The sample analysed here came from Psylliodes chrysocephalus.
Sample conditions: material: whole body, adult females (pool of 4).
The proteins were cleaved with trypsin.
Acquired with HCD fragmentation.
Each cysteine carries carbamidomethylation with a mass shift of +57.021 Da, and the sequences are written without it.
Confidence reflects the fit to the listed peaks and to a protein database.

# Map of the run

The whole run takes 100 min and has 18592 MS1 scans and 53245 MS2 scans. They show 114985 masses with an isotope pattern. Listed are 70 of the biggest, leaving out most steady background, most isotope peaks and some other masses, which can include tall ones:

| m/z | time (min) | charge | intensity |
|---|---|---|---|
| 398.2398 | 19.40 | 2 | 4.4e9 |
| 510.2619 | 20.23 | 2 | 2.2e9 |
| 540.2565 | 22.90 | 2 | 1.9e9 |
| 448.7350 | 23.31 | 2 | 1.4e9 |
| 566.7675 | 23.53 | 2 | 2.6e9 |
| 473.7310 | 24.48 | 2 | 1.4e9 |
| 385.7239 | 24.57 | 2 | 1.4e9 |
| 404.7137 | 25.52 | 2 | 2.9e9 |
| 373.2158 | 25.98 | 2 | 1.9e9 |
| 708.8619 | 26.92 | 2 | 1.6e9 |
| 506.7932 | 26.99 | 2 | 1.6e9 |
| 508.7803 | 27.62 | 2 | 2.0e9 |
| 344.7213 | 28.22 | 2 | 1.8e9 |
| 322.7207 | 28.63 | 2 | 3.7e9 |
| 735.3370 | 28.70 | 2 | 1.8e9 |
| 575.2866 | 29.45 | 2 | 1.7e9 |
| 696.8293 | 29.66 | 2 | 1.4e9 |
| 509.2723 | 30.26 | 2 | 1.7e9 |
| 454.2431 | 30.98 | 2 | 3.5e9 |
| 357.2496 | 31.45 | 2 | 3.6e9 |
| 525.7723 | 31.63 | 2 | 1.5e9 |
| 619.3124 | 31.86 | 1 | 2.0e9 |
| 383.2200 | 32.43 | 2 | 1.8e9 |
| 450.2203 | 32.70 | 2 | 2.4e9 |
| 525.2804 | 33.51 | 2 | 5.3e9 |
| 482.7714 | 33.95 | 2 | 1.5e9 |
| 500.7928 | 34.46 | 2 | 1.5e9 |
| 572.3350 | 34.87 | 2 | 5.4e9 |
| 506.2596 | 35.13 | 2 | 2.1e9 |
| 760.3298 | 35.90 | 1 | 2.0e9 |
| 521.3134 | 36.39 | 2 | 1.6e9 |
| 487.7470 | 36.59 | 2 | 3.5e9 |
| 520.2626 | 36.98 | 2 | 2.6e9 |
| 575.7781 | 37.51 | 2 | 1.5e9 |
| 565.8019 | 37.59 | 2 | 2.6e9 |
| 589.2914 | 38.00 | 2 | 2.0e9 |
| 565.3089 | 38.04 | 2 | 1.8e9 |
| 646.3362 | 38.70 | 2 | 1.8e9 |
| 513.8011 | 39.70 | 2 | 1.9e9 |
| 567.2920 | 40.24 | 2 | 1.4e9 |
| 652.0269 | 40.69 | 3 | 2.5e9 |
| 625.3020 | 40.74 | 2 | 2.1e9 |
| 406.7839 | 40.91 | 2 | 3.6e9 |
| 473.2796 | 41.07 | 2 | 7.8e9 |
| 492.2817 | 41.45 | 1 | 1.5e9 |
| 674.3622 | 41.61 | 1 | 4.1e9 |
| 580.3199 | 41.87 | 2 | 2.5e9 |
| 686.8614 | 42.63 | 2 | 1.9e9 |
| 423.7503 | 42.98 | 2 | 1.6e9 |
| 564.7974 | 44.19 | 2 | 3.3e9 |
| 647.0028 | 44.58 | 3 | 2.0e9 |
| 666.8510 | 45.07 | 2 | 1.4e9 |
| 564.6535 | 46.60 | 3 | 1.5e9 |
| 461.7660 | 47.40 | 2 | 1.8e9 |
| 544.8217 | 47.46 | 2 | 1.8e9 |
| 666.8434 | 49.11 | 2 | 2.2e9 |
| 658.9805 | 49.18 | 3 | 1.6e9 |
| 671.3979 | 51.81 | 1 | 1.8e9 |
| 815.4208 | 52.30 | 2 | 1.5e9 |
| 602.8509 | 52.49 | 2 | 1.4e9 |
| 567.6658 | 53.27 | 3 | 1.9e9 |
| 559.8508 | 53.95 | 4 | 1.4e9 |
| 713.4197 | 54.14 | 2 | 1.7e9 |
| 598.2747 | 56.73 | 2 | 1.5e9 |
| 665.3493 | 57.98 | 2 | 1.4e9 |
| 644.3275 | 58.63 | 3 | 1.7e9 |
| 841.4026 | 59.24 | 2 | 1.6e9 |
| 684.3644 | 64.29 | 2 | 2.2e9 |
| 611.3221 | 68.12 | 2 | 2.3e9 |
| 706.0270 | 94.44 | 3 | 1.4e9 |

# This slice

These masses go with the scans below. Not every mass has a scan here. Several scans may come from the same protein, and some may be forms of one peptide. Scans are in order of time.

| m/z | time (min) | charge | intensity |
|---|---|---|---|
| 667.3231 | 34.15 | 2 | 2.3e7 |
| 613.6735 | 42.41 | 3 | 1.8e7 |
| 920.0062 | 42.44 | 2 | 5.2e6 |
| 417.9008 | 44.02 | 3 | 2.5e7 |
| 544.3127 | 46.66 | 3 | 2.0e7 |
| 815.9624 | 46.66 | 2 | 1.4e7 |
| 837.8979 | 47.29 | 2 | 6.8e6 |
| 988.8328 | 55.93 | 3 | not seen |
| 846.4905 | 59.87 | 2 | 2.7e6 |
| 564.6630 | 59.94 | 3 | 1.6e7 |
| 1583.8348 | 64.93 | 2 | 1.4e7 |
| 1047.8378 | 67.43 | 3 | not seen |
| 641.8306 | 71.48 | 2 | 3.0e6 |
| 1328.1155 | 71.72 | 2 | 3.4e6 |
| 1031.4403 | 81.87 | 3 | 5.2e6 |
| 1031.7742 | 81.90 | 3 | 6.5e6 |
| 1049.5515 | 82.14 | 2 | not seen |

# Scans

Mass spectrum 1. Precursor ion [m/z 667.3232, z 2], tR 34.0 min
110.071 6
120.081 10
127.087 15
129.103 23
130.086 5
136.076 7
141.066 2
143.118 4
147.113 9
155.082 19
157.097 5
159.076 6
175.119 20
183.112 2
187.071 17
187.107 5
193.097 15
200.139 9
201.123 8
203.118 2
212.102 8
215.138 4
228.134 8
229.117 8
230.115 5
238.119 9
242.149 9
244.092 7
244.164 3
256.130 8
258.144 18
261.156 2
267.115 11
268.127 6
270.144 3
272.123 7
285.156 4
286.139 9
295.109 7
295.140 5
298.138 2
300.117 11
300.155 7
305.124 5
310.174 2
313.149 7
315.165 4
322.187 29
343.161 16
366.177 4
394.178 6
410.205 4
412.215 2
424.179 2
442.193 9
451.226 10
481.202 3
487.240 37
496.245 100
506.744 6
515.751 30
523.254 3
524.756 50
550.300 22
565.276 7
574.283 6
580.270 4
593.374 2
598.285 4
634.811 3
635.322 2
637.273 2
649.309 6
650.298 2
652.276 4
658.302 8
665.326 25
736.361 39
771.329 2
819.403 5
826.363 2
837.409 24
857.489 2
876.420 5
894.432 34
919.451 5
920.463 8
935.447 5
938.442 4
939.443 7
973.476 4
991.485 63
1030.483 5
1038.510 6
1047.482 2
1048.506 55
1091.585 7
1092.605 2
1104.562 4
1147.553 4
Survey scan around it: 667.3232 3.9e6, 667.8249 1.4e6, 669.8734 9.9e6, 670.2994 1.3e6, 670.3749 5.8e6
Peak labels: y(1) 175.12 | y(2) 322.19 | y(3) 451.23 | y(4) 550.30 | y(5) 665.33 | y(6) 736.36 | y(7) 837.41 | y(8) 894.43 | y(9) 991.49 | y(9)^2 496.25 | y(10) 1048.51 | y(10)^2 524.76 | b(2) 187.07 | b(3) 286.14 | b(4) 343.16 | b(7) 598.29 | y(7)-H2O 819.40 | y(7)-H2O^2 410.21 | y(8)-H2O 876.42 | y(9)-H2O 973.48 | y(9)-H2O^2 487.24 | y(10)-H2O^2 515.75 | b(3)-H2O 268.13 | b(7)-H2O 580.27 | a(2) 159.08 | a(3) 258.14 | a(4) 315.17 | int(GP-CO) 127.09 | int(VG-CO) 129.10 | int(GP) 155.08 | int(VG) 157.10 | int(VE-CO) 201.12 | int(GPG) 212.10 | int(VE) 229.12 | int(GTA) 230.12 | int(PGT-H2O) 238.12 | int(PGT) 256.13 | int(DVG) 272.12 | int(GPGT) 313.15 | int(PGTAD) 442.19 | immonium F 120.08
Sequence: ADVGPGTADVEFR, 99%
From: Plectin/eS10 N-terminal domain-containing protein (PSYICH_LOCUS13341, A0A9P0GLL9)

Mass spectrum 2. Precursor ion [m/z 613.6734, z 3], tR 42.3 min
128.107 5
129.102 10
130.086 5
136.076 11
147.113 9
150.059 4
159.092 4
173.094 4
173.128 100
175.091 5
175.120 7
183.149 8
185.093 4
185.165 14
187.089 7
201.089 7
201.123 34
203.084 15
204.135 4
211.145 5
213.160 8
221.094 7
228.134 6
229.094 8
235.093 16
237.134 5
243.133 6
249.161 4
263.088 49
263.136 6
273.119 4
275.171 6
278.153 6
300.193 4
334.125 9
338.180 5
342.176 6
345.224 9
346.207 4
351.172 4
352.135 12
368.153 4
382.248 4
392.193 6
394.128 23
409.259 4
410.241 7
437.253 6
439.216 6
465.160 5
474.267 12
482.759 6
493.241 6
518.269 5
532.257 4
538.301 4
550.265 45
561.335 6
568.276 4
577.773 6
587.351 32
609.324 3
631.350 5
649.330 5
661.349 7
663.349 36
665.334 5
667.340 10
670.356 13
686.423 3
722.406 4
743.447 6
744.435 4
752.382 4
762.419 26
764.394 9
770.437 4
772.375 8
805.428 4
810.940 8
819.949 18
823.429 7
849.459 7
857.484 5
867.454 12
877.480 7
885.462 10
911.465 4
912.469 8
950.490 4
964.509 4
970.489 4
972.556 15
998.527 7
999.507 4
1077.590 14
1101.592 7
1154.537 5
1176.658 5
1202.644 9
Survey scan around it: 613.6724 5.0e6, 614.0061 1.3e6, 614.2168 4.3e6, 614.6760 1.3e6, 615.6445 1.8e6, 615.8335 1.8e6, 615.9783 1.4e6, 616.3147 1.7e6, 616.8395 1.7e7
Peak labels: y(1) 147.11 | y(2) 278.15 | y(3) 392.19 | y(4) 493.24 | y(5) 550.27 | y(6) 663.35 | y(7) 762.42 | y(9) 972.56 | y(10) 1101.59 | y(11) 1202.64 | y(12)^2 670.36 | y(15)^2 819.95 | b(2) 201.12 | b(3) 300.19 | b(8) 867.45 | b(9) 964.51 | b(9)^2 482.76 | b(10) 1077.59 | b(11) 1176.66 | y(1)-H2O 129.10 | y(1)-NH3 130.09 | y(5)-H2O 532.26 | y(8)-H2O 857.48 | y(12)-H2O^2 661.35 | y(15)-H2O^2 810.94 | a(2) 173.13 | int(PI-CO) 183.15 | int(IV-CO) 185.17 | int(PI) 211.15 | int(IV) 213.16 | int(VH) 237.13 | int(GTN) 273.12 | int(TVH) 338.18 | int(HTE) 368.15 | int(VTVH) 437.25
Sequence: SIVTVHTEPIVLGTNMK, 99%
From: Obscurin (PSYICH_LOCUS8494, A0A9P0GAI6)

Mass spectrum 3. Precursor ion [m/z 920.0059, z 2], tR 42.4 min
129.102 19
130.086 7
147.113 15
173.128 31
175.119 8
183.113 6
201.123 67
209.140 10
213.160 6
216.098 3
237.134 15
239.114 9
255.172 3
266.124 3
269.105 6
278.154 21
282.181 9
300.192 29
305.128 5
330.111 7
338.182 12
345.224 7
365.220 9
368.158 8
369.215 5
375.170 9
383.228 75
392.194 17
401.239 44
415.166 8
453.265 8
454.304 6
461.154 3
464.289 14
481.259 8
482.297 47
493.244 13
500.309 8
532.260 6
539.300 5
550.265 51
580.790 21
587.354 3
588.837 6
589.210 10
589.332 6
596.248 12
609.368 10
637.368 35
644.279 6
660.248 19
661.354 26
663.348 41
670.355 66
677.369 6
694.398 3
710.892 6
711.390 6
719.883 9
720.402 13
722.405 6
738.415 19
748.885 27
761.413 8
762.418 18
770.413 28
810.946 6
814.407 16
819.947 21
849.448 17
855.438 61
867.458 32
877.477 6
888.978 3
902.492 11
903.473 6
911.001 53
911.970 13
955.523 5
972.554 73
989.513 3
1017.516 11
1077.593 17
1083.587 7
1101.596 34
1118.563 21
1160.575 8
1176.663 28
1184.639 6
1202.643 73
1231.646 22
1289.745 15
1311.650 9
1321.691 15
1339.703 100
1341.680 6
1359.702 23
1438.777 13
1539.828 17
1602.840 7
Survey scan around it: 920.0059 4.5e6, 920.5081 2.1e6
Same neutral mass as scan 2, at another charge and at about the same time. The peaks in common include scan 2's y(5), y(6), y(7), y(9), y(10), y(11), y(12)^2 and y(15)^2.
Peak labels: y(1) 147.11 | y(2) 278.15 | y(3) 392.19 | y(4) 493.24 | y(5) 550.27 | y(6) 663.35 | y(7) 762.42 | y(9) 972.55 | y(10) 1101.60 | y(11) 1202.64 | y(12) 1339.70 | y(12)^2 670.36 | y(13) 1438.78 | y(13)^2 719.88 | y(14) 1539.83 | y(14)^2 770.41 | y(15)^2 819.95 | b(2) 201.12 | b(3) 300.19 | b(4) 401.24 | b(5) 500.31 | b(6) 637.37 | b(7) 738.42 | b(8) 867.46 | b(10) 1077.59 | b(10)^2 539.30 | b(11) 1176.66 | b(11)^2 588.84 | b(12) 1289.75 | y(1)-H2O 129.10 | y(1)-NH3 130.09 | y(3)-NH3 375.17 | y(9)-NH3 955.52 | y(10)-H2O 1083.59 | y(11)-H2O 1184.64 | y(12)-H2O 1321.69 | y(12)-H2O^2 661.35 | y(14)-H2O^2 761.41 | y(15)-H2O^2 810.95 | b(2)-H2O 183.11 | b(3)-H2O 282.18 | b(4)-H2O 383.23 | b(5)-H2O 482.30 | b(7)-H2O 720.40 | b(8)-H2O 849.45 | a(2) 173.13 | a(6) 609.37 | p-H2O^2 911.00 | int(VH-CO) 209.14 | int(IV) 213.16 | int(TN) 216.10 | int(VH) 237.13 | int(HT) 239.11 | int(TVH) 338.18 | int(HTE) 368.16
Sequence: SIVTVHTEPIVLGTNMK, 99%
From: Obscurin (PSYICH_LOCUS8494, A0A9P0GAI6)

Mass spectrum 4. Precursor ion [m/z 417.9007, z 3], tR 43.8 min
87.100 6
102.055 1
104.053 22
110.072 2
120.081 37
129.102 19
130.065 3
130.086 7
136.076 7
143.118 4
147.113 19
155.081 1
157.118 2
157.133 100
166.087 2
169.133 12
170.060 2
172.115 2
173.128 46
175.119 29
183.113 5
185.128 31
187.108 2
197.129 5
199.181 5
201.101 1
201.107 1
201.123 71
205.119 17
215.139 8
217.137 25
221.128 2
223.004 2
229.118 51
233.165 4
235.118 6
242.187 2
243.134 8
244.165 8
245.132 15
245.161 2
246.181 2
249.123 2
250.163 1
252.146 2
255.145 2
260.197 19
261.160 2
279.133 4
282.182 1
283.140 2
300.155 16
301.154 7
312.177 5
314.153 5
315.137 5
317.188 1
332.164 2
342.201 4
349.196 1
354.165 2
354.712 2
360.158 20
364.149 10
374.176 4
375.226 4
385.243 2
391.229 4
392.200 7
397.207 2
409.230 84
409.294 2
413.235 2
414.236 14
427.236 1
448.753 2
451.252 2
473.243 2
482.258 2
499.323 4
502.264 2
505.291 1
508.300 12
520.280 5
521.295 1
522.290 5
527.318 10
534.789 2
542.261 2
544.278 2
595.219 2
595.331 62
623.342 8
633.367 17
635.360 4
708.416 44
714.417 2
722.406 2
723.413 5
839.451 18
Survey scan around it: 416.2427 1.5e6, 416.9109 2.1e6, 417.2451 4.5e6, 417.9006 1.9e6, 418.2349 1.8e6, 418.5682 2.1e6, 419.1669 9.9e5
Peak labels: y(1) 175.12 | y(2) 312.18 | y(3) 409.23 | y(3)^2 205.12 | y(4) 508.30 | y(5) 595.33 | y(6) 708.42 | y(6)^2 354.71 | y(7) 839.45 | b(2) 185.13 | b(3) 300.16 | b(4) 413.24 | b(5) 544.28 | y(3)-NH3 392.20 | a(2) 157.13 | a(4) 385.24 | int(VP-CO) 169.13 | int(LS-CO) 173.13 | int(LS-H2O) 183.11 | int(SV) 187.11 | int(VP) 197.13 | int(LS) 201.12 | int(LM-CO) 217.14 | int(LD) 229.12 | int(PH) 235.12 | int(LM) 245.13 | int(MLS-H2O) 314.15 | int(MLS) 332.16 | int(LDL) 342.20 | int(DLM) 360.16 | int(LDLM) 473.24 | immonium M 104.05 | immonium H 110.07
Sequence: ALDLMLSVPHR, 99%
From: Obscurin (PSYICH_LOCUS8494, A0A9P0GAI6)
Another precursor seems to contribute: KGDLIVTFDIK, charge 3, m/z 416.91; its peaks: y(1) 147.11 | y(2) 260.20 | y(3) 375.23 | b(4) 414.24 | y(4) 522.29 | b(5) 527.32 | y(5) 623.34 | y(6) 722.41

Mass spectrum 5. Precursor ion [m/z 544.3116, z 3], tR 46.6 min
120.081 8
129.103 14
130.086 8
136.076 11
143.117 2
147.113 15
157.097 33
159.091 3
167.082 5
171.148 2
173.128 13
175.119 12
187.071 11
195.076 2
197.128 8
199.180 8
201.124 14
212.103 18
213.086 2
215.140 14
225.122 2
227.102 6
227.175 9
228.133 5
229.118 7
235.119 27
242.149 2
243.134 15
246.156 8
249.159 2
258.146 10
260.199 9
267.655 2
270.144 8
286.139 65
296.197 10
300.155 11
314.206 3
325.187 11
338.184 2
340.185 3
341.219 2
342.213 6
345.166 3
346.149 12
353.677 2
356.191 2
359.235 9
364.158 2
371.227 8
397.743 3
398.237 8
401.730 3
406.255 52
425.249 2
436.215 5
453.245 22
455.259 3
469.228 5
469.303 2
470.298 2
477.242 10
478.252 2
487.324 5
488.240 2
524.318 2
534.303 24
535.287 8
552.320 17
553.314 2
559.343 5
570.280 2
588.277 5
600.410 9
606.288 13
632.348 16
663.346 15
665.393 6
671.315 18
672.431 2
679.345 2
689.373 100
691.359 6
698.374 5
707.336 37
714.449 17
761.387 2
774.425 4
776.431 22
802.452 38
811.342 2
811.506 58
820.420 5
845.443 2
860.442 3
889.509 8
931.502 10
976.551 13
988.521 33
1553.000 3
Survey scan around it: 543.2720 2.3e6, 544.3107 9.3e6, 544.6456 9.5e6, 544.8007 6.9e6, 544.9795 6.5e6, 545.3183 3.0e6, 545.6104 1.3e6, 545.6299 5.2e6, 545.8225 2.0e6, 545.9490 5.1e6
Peak labels: y(1) 147.11 | y(2) 260.20 | y(4) 487.32 | y(5) 600.41 | y(6) 714.45 | y(7) 811.51 | y(7)^2 406.26 | b(2) 235.12 | b(3) 364.16 | b(4) 477.24 | b(5) 606.29 | b(6) 707.34 | b(7) 820.42 | y(1)-H2O 129.10 | y(1)-NH3 130.09 | y(4)-NH3 470.30 | y(7)-NH3^2 397.74 | b(3)-H2O 346.15 | b(5)-H2O 588.28 | b(6)-H2O^2 345.17 | a(6) 679.35 | int(IPN) 325.19 | int(PEL) 340.19 | int(LQV) 341.22 | int(NLQ) 356.19 | int(PNLQ) 453.25 | int(NLQV) 455.26 | int(PELE) 469.23 | int(PELET) 570.28 | int(PNLQVI) 665.39
Sequence: HPELETIPNLQVIK, 99%
From: Plectin/eS10 N-terminal domain-containing protein (PSYICH_LOCUS13341, A0A9P0GLL9)
Another precursor seems to contribute: VGEIGSWLAR, charge 2, m/z 544.30; its peaks: b(2) 157.10 | y(1) 175.12 | y(2) 246.16 | b(3) 286.14 | y(5) 632.35 | y(6) 689.37 | y(7) 802.45 | y(8) 931.50 | y(9) 988.52

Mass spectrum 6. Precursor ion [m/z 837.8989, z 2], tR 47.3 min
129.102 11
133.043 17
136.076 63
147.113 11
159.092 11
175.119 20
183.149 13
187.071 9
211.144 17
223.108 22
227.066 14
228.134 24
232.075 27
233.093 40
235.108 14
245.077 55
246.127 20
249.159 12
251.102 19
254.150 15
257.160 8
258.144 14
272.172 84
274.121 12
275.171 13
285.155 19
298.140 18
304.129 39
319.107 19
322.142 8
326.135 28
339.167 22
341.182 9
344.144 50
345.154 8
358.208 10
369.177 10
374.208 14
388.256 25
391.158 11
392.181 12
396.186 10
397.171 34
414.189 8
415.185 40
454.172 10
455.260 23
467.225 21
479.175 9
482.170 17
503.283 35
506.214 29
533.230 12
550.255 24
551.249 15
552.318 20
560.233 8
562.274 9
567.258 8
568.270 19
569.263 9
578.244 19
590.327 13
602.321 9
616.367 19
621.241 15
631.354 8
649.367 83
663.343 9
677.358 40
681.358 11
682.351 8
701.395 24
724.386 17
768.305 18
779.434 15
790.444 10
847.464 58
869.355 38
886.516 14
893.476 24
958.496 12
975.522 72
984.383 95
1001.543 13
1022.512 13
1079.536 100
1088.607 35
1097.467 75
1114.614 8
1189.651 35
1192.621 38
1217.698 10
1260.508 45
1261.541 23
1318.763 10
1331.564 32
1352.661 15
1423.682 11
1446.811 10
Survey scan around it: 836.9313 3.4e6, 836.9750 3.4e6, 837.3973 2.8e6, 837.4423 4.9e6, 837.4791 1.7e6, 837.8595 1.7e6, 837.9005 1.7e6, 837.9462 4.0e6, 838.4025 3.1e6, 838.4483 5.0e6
Peak labels: y(1) 147.11 | y(2) 275.17 | y(3) 388.26 | y(4) 503.28 | y(5) 616.37 | y(6) 779.43 | y(7) 893.48 | y(8) 1022.51 | y(9) 1079.54 | y(10) 1192.62 | y(11) 1352.66 | y(12) 1423.68 | b(2) 251.10 | b(3) 322.14 | b(4) 482.17 | y(1)-H2O 129.10 | y(2)-H2O 257.16 | y(2)-NH3 258.14 | b(2)-H2O 233.09 | b(3)-H2O 304.13 | a(2) 223.11 | a(4) 454.17 | int(SAC) 319.11 | int(YLD) 392.18 | immonium C(cam) 133.04 | immonium Y 136.08
Sequence: YSACLGENYLDLQK at M+1, 99%
From: Obscurin (PSYICH_LOCUS8494, A0A9P0GAI6)

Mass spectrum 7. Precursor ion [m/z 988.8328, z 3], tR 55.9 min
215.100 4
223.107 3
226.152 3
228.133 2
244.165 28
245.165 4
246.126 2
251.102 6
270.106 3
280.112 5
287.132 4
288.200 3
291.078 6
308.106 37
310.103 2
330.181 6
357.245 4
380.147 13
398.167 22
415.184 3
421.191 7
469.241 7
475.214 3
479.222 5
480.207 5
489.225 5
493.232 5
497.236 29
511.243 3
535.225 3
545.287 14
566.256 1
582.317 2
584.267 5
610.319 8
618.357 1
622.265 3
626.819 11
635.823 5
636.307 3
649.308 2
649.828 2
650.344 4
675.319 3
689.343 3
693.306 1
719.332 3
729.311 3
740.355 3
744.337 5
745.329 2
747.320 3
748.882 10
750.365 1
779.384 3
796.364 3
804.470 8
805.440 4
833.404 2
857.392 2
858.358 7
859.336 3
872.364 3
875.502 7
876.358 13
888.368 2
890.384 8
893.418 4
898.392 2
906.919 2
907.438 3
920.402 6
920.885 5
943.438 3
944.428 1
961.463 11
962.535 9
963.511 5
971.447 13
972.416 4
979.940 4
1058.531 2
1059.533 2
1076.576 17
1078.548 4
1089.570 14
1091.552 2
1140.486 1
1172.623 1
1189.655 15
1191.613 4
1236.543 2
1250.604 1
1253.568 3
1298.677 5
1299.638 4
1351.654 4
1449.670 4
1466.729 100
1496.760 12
Peak labels: no assignments
Sequence: no confident match

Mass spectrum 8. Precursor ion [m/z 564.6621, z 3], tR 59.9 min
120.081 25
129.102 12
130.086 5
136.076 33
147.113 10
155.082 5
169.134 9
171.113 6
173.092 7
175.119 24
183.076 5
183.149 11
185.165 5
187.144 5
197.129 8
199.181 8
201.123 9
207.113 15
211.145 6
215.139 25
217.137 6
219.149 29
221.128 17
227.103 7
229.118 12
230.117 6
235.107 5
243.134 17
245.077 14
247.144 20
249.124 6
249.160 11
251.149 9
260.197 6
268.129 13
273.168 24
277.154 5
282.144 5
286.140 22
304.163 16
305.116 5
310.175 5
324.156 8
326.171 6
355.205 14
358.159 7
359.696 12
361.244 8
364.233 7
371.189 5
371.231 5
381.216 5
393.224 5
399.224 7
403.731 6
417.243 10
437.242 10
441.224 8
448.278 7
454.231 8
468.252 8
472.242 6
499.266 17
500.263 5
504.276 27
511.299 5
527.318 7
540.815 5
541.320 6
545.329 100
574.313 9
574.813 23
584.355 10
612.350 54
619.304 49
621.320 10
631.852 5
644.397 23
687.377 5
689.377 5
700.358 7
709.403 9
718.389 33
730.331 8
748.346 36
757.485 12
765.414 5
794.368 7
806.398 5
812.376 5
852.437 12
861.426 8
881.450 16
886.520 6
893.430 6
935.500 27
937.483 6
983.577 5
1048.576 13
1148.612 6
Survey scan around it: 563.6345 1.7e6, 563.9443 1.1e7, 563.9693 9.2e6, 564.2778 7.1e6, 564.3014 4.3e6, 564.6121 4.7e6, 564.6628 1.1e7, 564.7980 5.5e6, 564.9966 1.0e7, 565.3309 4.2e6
Peak labels: y(1) 147.11 | y(2) 260.20 | y(3) 361.24 | y(4) 448.28 | y(5) 545.33 | y(5)^2 273.17 | y(6) 644.40 | y(7) 757.49 | y(8) 886.52 | y(9) 983.58 | y(10)^2 540.82 | b(2) 249.12 | b(4) 499.27 | b(5) 612.35 | b(6) 709.40 | b(6)^2 355.21 | b(7)^2 403.73 | b(8) 935.50 | b(8)^2 468.25 | b(9) 1048.58 | y(1)-H2O 129.10 | y(1)-NH3 130.09 | y(5)-H2O 527.32 | a(2) 221.13 | a(5) 584.36 | int(PST-H2O) 268.13 | int(PST) 286.14 | int(PPE) 324.16 | int(LHL) 364.23 | int(PSTL) 399.22 | int(LPPE) 437.24 | int(FLHL) 511.30 | immonium F 120.08 | y(10)^2+i 541.32
Sequence: TFLHLPPEIVPSTLK, 99%
From: Plectin/eS10 N-terminal domain-containing protein (PSYICH_LOCUS13341, A0A9P0GLL9)
Another precursor seems to contribute: LEQTLDELEDSLER, charge 3, m/z 563.94; its peaks: y(1) 175.12 | b(2) 243.13 | y(2) 304.16 | y(3) 417.24 | b(4) 472.24 | y(4) 504.28 | y(5) 619.30 | y(6) 748.35 | y(7) 861.43

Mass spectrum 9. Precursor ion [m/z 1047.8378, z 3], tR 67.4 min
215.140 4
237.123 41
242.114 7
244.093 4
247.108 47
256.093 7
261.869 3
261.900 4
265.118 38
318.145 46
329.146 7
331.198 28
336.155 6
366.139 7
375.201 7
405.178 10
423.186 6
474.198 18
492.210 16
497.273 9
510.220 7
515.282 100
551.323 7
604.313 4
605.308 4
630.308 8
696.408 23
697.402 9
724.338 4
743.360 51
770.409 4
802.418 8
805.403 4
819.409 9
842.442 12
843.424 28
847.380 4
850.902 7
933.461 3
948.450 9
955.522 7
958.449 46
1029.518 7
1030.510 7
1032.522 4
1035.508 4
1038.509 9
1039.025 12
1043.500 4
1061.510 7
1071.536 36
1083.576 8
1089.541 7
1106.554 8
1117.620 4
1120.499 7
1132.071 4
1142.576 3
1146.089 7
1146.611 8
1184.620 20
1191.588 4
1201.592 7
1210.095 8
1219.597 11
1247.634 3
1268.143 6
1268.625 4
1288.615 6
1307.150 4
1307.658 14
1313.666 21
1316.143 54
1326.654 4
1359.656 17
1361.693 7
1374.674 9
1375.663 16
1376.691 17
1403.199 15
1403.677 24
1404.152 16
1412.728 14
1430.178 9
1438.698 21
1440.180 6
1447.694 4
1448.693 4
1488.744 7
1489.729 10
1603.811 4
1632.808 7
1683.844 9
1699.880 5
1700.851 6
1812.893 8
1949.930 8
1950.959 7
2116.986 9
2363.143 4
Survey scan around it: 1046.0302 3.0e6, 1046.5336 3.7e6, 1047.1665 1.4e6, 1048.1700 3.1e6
Peak labels: y(3) 331.20 | y(5) 515.28 | y(6) 630.31 | y(8) 843.42 | y(9) 958.45 | y(10) 1071.54 | y(11) 1184.62 | y(12) 1313.67 | y(13) 1412.73 | y(16) 1683.84 | y(17) 1812.89 | y(18) 1949.93 | y(22)^2 1210.10 | y(24)^2 1316.14 | y(25)^2 1359.66 | y(26)^2 1403.20 | y(27)^2 1438.70 | b(2) 265.12 | b(3) 336.16 | b(4) 423.19 | b(5) 510.22 | y(5)-H2O 497.27 | y(15)-NH3^2 805.40 | y(22)-NH3^2 1201.59 | y(24)-H2O^2 1307.15 | y(27)-NH3^2 1430.18 | b(2)-H2O 247.11 | b(3)-H2O 318.15 | b(4)-H2O 405.18 | b(5)-H2O 492.21 | a(2) 237.12 | int(DVN) 329.15 | y(24)-H2O^2+i 1307.66
Sequence: YTASSPDELNLHEGDVVELLDVNDPSPSK at M+1, 99%
From: Obscurin (PSYICH_LOCUS8494, A0A9P0GAI6)

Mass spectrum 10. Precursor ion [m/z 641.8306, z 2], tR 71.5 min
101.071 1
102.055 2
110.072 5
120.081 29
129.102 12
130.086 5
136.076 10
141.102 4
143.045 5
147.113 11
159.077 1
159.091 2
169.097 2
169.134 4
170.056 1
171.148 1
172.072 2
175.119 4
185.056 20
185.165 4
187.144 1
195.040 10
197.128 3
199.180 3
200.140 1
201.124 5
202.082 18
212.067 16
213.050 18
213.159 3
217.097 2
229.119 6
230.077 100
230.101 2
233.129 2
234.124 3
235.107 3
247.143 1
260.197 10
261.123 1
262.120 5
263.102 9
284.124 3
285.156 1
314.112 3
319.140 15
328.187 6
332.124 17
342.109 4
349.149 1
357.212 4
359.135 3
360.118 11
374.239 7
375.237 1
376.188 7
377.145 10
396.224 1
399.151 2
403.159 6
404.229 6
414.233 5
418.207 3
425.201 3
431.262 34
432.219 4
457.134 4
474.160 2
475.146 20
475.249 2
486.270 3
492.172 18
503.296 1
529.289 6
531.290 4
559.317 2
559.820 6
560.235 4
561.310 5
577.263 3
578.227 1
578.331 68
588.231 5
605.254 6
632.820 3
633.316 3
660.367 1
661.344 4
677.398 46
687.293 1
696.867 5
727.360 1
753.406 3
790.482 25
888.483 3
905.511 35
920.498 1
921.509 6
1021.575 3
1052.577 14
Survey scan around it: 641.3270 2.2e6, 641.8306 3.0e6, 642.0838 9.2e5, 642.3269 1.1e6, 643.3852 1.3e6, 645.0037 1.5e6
Peak labels: y(1) 147.11 | y(2) 260.20 | y(3) 374.24 | y(4) 431.26 | y(5) 578.33 | y(6) 677.40 | y(7) 790.48 | y(8) 905.51 | y(9) 1052.58 | b(2) 230.08 | b(3) 377.15 | b(4) 492.17 | b(5) 605.25 | y(1)-H2O 129.10 | y(1)-NH3 130.09 | y(3)-NH3 357.21 | y(4)-NH3 414.23 | y(6)-NH3 660.37 | y(8)-NH3 888.48 | b(2)-H2O 212.07 | b(2)-NH3 213.05 | b(3)-H2O 359.14 | b(3)-NH3 360.12 | b(4)-H2O 474.16 | b(4)-NH3 475.15 | b(5)-NH3 588.23 | b(6)-NH3 687.29 | a(2) 202.08 | a(3) 349.15 | a(5) 577.26 | p-NH3^2 632.82 | int(GN) 172.07 | int(LV-CO) 185.17 | int(DL-CO) 201.12 | int(LV) 213.16 | int(DL) 229.12 | int(NF-CO) 234.12 | int(FD-CO) 235.11 | int(VF) 247.14 | int(NF) 262.12 | int(FD) 263.10 | int(GNL) 285.16 | int(FGN) 319.14 | int(DLV) 328.19 | int(FDL) 376.19 | int(VFGN) 418.21 | immonium F 120.08 | p-NH3^2+i 633.32
Sequence: DNFDLVFGNLK at M+1, 99%
From: Obscurin (PSYICH_LOCUS8494, A0A9P0GAI6)

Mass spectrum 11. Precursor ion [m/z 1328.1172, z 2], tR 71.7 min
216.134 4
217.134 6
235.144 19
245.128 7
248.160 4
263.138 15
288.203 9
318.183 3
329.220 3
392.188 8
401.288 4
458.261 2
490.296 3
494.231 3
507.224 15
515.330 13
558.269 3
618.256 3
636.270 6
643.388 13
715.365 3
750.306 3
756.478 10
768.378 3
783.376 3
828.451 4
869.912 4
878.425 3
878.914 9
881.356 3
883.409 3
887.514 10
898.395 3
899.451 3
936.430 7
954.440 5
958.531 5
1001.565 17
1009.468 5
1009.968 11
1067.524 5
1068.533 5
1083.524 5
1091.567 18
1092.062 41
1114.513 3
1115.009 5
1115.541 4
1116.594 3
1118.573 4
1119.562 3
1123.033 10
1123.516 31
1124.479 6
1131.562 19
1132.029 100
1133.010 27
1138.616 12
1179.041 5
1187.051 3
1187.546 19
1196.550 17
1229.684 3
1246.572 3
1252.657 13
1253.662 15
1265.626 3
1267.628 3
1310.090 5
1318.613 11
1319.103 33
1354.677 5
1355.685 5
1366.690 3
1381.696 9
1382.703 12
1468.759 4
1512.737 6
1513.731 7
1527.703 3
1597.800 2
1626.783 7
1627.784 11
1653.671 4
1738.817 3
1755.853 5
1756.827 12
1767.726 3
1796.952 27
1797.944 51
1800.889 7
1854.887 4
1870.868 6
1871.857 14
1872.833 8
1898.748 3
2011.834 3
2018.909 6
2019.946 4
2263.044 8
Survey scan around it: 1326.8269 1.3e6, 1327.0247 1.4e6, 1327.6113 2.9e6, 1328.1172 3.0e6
Peak labels: no assignments
Sequence: no confident match

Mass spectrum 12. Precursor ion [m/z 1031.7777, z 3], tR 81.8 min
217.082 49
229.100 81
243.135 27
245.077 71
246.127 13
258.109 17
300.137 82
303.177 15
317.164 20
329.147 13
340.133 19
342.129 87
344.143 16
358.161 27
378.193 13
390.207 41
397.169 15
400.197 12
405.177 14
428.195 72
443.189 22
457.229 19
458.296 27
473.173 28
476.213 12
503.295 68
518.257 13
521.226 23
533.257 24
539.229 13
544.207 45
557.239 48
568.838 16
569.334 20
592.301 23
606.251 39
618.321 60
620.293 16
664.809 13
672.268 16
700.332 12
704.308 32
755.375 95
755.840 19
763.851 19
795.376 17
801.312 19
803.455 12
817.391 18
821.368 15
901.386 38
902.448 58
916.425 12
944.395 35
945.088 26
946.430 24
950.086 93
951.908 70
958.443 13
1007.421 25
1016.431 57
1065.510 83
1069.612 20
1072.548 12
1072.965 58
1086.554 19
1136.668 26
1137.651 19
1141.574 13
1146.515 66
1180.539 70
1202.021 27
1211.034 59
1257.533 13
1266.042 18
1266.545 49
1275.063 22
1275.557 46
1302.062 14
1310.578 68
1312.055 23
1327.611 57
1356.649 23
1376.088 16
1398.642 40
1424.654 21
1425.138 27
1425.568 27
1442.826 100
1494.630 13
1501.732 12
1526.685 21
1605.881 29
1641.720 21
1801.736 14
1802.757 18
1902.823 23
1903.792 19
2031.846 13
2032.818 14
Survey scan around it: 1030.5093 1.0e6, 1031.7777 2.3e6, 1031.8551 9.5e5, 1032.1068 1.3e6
Peak labels: y(2) 303.18 | y(3) 390.21 | y(4) 503.30 | y(5) 618.32 | y(6) 755.38 | y(6)^2 378.19 | y(7) 902.45 | y(8) 1065.51 | y(8)^2 533.26 | y(9) 1180.54 | y(10) 1327.61 | y(11) 1398.64 | y(12) 1526.69 | y(12)^2 763.85 | y(13) 1641.72 | y(13)^2 821.37 | y(14) 1801.74 | y(14)^2 901.39 | y(15) 1902.82 | y(15)^2 951.91 | y(16) 2031.85 | y(16)^2 1016.43 | y(17)^2 1072.97 | y(18)^2 1146.52 | y(19)^2 1211.03 | y(20)^2 1275.06 | y(21)^2 1310.58 | y(22)^2 1376.09 | y(23)^3 950.09 | b(2) 245.08 | b(3) 342.13 | b(4) 473.17 | b(5) 544.21 | b(6) 672.27 | b(7) 801.31 | y(16)-H2O^2 1007.42 | y(19)-H2O^2 1202.02 | y(20)-H2O^2 1266.04 | y(20)-NH3^2 1266.55 | y(21)-NH3^2 1302.06 | a(2) 217.08 | int(PM) 229.10 | int(LE) 243.14 | int(QE) 258.11 | int(PMA) 300.14 | int(AQE) 329.15 | int(QEF) 405.18 | int(PMAQ) 428.20 | int(AQEF) 476.21 | int(QEFL) 518.26 | int(PMAQE) 557.24 | int(PMAQEF) 704.31 | y(20)^2+i 1275.56
Sequence: DEPMAQEFLETCDQAFDYFHDLSQR at M+1, 99%
From: Obscurin (PSYICH_LOCUS8494, A0A9P0GAI6)

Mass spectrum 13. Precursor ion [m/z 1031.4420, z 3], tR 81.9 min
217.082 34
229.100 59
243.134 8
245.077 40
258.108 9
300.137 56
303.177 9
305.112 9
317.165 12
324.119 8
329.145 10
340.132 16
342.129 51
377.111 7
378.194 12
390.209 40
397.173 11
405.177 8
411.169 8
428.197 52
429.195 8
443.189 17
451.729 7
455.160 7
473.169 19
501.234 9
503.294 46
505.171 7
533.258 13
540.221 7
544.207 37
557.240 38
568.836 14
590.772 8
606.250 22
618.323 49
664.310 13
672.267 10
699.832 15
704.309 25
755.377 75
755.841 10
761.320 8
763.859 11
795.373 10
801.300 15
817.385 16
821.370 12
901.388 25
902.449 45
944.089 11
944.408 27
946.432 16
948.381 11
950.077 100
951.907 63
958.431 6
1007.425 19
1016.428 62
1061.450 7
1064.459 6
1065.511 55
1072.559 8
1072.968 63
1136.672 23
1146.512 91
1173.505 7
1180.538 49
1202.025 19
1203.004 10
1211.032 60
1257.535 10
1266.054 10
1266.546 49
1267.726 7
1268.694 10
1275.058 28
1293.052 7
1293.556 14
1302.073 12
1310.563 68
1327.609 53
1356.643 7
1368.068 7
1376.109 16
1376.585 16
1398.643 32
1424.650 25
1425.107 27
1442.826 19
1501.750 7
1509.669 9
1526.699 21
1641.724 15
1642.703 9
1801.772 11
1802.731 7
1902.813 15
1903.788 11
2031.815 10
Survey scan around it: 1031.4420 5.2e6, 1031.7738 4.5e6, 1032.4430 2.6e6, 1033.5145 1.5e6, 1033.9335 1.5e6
Peak labels: y(2) 303.18 | y(3) 390.21 | y(4) 503.29 | y(5) 618.32 | y(6) 755.38 | y(6)^2 378.19 | y(7) 902.45 | y(7)^2 451.73 | y(8) 1065.51 | y(8)^2 533.26 | y(9) 1180.54 | y(9)^2 590.77 | y(10) 1327.61 | y(10)^2 664.31 | y(11) 1398.64 | y(11)^2 699.83 | y(12) 1526.70 | y(12)^2 763.86 | y(13) 1641.72 | y(13)^2 821.37 | y(14) 1801.77 | y(14)^2 901.39 | y(15) 1902.81 | y(15)^2 951.91 | y(16)^2 1016.43 | y(17)^2 1072.97 | y(18)^2 1146.51 | y(19)^2 1211.03 | y(20)^2 1275.06 | y(21)^2 1310.56 | y(22)^2 1376.11 | y(23)^3 950.08 | b(2) 245.08 | b(3) 342.13 | b(4) 473.17 | b(5) 544.21 | b(6) 672.27 | b(7) 801.30 | b(8) 948.38 | b(9) 1061.45 | y(12)-NH3 1509.67 | y(16)-H2O^2 1007.43 | y(17)-NH3^2 1064.46 | y(19)-H2O^2 1202.03 | y(20)-H2O^2 1266.05 | y(20)-NH3^2 1266.55 | y(21)-NH3^2 1302.07 | b(3)-H2O 324.12 | b(4)-H2O 455.16 | a(2) 217.08 | int(PM) 229.10 | int(LE) 243.13 | int(QE) 258.11 | int(PMA) 300.14 | int(AQE) 329.15 | int(TCD) 377.11 | int(QEF) 405.18 | int(PMAQ) 428.20 | int(TCDQ) 505.17 | int(PMAQE) 557.24 | int(PMAQEF) 704.31
Sequence: DEPMAQEFLETCDQAFDYFHDLSQR, 99%
From: Obscurin (PSYICH_LOCUS8494, A0A9P0GAI6)

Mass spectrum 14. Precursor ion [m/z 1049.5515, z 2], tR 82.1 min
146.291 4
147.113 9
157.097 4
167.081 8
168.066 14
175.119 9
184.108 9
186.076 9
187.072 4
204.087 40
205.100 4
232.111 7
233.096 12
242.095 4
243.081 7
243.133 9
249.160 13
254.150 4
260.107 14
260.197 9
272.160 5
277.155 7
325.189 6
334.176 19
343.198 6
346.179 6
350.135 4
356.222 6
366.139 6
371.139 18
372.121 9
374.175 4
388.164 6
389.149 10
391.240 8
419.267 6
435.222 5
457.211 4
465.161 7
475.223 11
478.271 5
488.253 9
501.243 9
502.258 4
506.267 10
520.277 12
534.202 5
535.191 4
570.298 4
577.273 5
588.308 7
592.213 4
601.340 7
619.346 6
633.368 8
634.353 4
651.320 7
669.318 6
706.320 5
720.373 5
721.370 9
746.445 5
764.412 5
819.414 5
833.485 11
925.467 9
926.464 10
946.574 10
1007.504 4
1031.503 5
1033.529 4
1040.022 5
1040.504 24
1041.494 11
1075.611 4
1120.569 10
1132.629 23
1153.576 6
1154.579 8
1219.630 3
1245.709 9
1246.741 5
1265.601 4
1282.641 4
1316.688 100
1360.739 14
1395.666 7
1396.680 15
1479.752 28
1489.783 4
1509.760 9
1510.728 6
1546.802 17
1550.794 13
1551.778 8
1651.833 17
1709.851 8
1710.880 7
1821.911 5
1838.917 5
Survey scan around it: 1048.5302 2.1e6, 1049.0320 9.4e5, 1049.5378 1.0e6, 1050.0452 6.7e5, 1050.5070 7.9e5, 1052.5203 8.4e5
Peak labels: y(1) 175.12 | y(4) 577.27 | y(5) 706.32 | y(6) 819.41 | y(8) 1033.53 | y(9) 1120.57 | y(10) 1219.63 | y(11) 1316.69 | y(12) 1479.75 | y(13) 1550.79 | y(14) 1651.83 | b(2) 277.16 | b(3) 334.18 | b(6) 619.35 | b(6)-H2O 601.34 | a(2) 249.16 | int(GLT-H2O) 254.15 | int(GLT) 272.16 | int(GLTA) 343.20
Sequence: YIGLTAYPVSTLLECIER, 99%
From: NADP-dependent oxidoreductase domain-containing protein (PSYICH_LOCUS2360, A0A9P0CJN7)
Another precursor seems to contribute: TMLELLNQLDGFSSTADIK, charge 2, m/z 1048.53; its peaks: y(1) 147.11 | b(2) 233.10 | y(2) 260.20 | b(3) 346.18 | b(4) 475.22 | b(5) 588.31 | y(7) 721.37 | y(9) 925.47 | y(11) 1153.58

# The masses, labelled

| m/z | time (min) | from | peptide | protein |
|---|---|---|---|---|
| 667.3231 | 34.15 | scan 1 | ADVGPGTADVEFR | Plectin/eS10 N-terminal domain-containing protein (A0A9P0GLL9) |
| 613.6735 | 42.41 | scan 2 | SIVTVHTEPIVLGTNMK | Obscurin (A0A9P0GAI6) |
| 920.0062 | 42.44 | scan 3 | SIVTVHTEPIVLGTNMK | Obscurin (A0A9P0GAI6) |
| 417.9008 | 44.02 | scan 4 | ALDLMLSVPHR | Obscurin (A0A9P0GAI6) |
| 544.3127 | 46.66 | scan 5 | HPELETIPNLQVIK | Plectin/eS10 N-terminal domain-containing protein (A0A9P0GLL9) |
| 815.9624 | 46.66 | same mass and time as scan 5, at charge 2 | HPELETIPNLQVIK | Plectin/eS10 N-terminal domain-containing protein (A0A9P0GLL9) |
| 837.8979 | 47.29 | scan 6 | YSACLGENYLDLQK at M+1 | Obscurin (A0A9P0GAI6) |
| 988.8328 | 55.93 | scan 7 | unlabelled | - |
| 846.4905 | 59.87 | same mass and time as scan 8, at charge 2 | TFLHLPPEIVPSTLK | Plectin/eS10 N-terminal domain-containing protein (A0A9P0GLL9) |
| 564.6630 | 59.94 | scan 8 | TFLHLPPEIVPSTLK | Plectin/eS10 N-terminal domain-containing protein (A0A9P0GLL9) |
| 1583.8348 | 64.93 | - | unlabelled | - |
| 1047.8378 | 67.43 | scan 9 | YTASSPDELNLHEGDVVELLDVNDPSPSK at M+1 | Obscurin (A0A9P0GAI6) |
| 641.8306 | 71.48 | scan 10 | DNFDLVFGNLK at M+1 | Obscurin (A0A9P0GAI6) |
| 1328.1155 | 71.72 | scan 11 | unlabelled | - |
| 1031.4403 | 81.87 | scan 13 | DEPMAQEFLETCDQAFDYFHDLSQR | Obscurin (A0A9P0GAI6) |
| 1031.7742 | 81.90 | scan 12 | DEPMAQEFLETCDQAFDYFHDLSQR at M+1 | Obscurin (A0A9P0GAI6) |
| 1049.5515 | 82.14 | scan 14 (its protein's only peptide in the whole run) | YIGLTAYPVSTLLECIER | NADP-dependent oxidoreductase domain-containing protein (A0A9P0CJN7) (rests on one peptide) |

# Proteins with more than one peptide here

- Scans 1, 5 and 8: 3 peptides of Plectin/eS10 N-terminal domain-containing protein (PSYICH_LOCUS13341, A0A9P0GLL9). These scans cover residues 32-45, 79-93 and 135-147 of its 157 residues.
- Scans 2, 3, 4, 6, 9, 10, 12 and 13: 6 peptides of Obscurin (PSYICH_LOCUS8494, A0A9P0GAI6). These scans cover residues 22-50, 180-190, 234-258, 289-313 and 1670-1686 of its 4074 residues.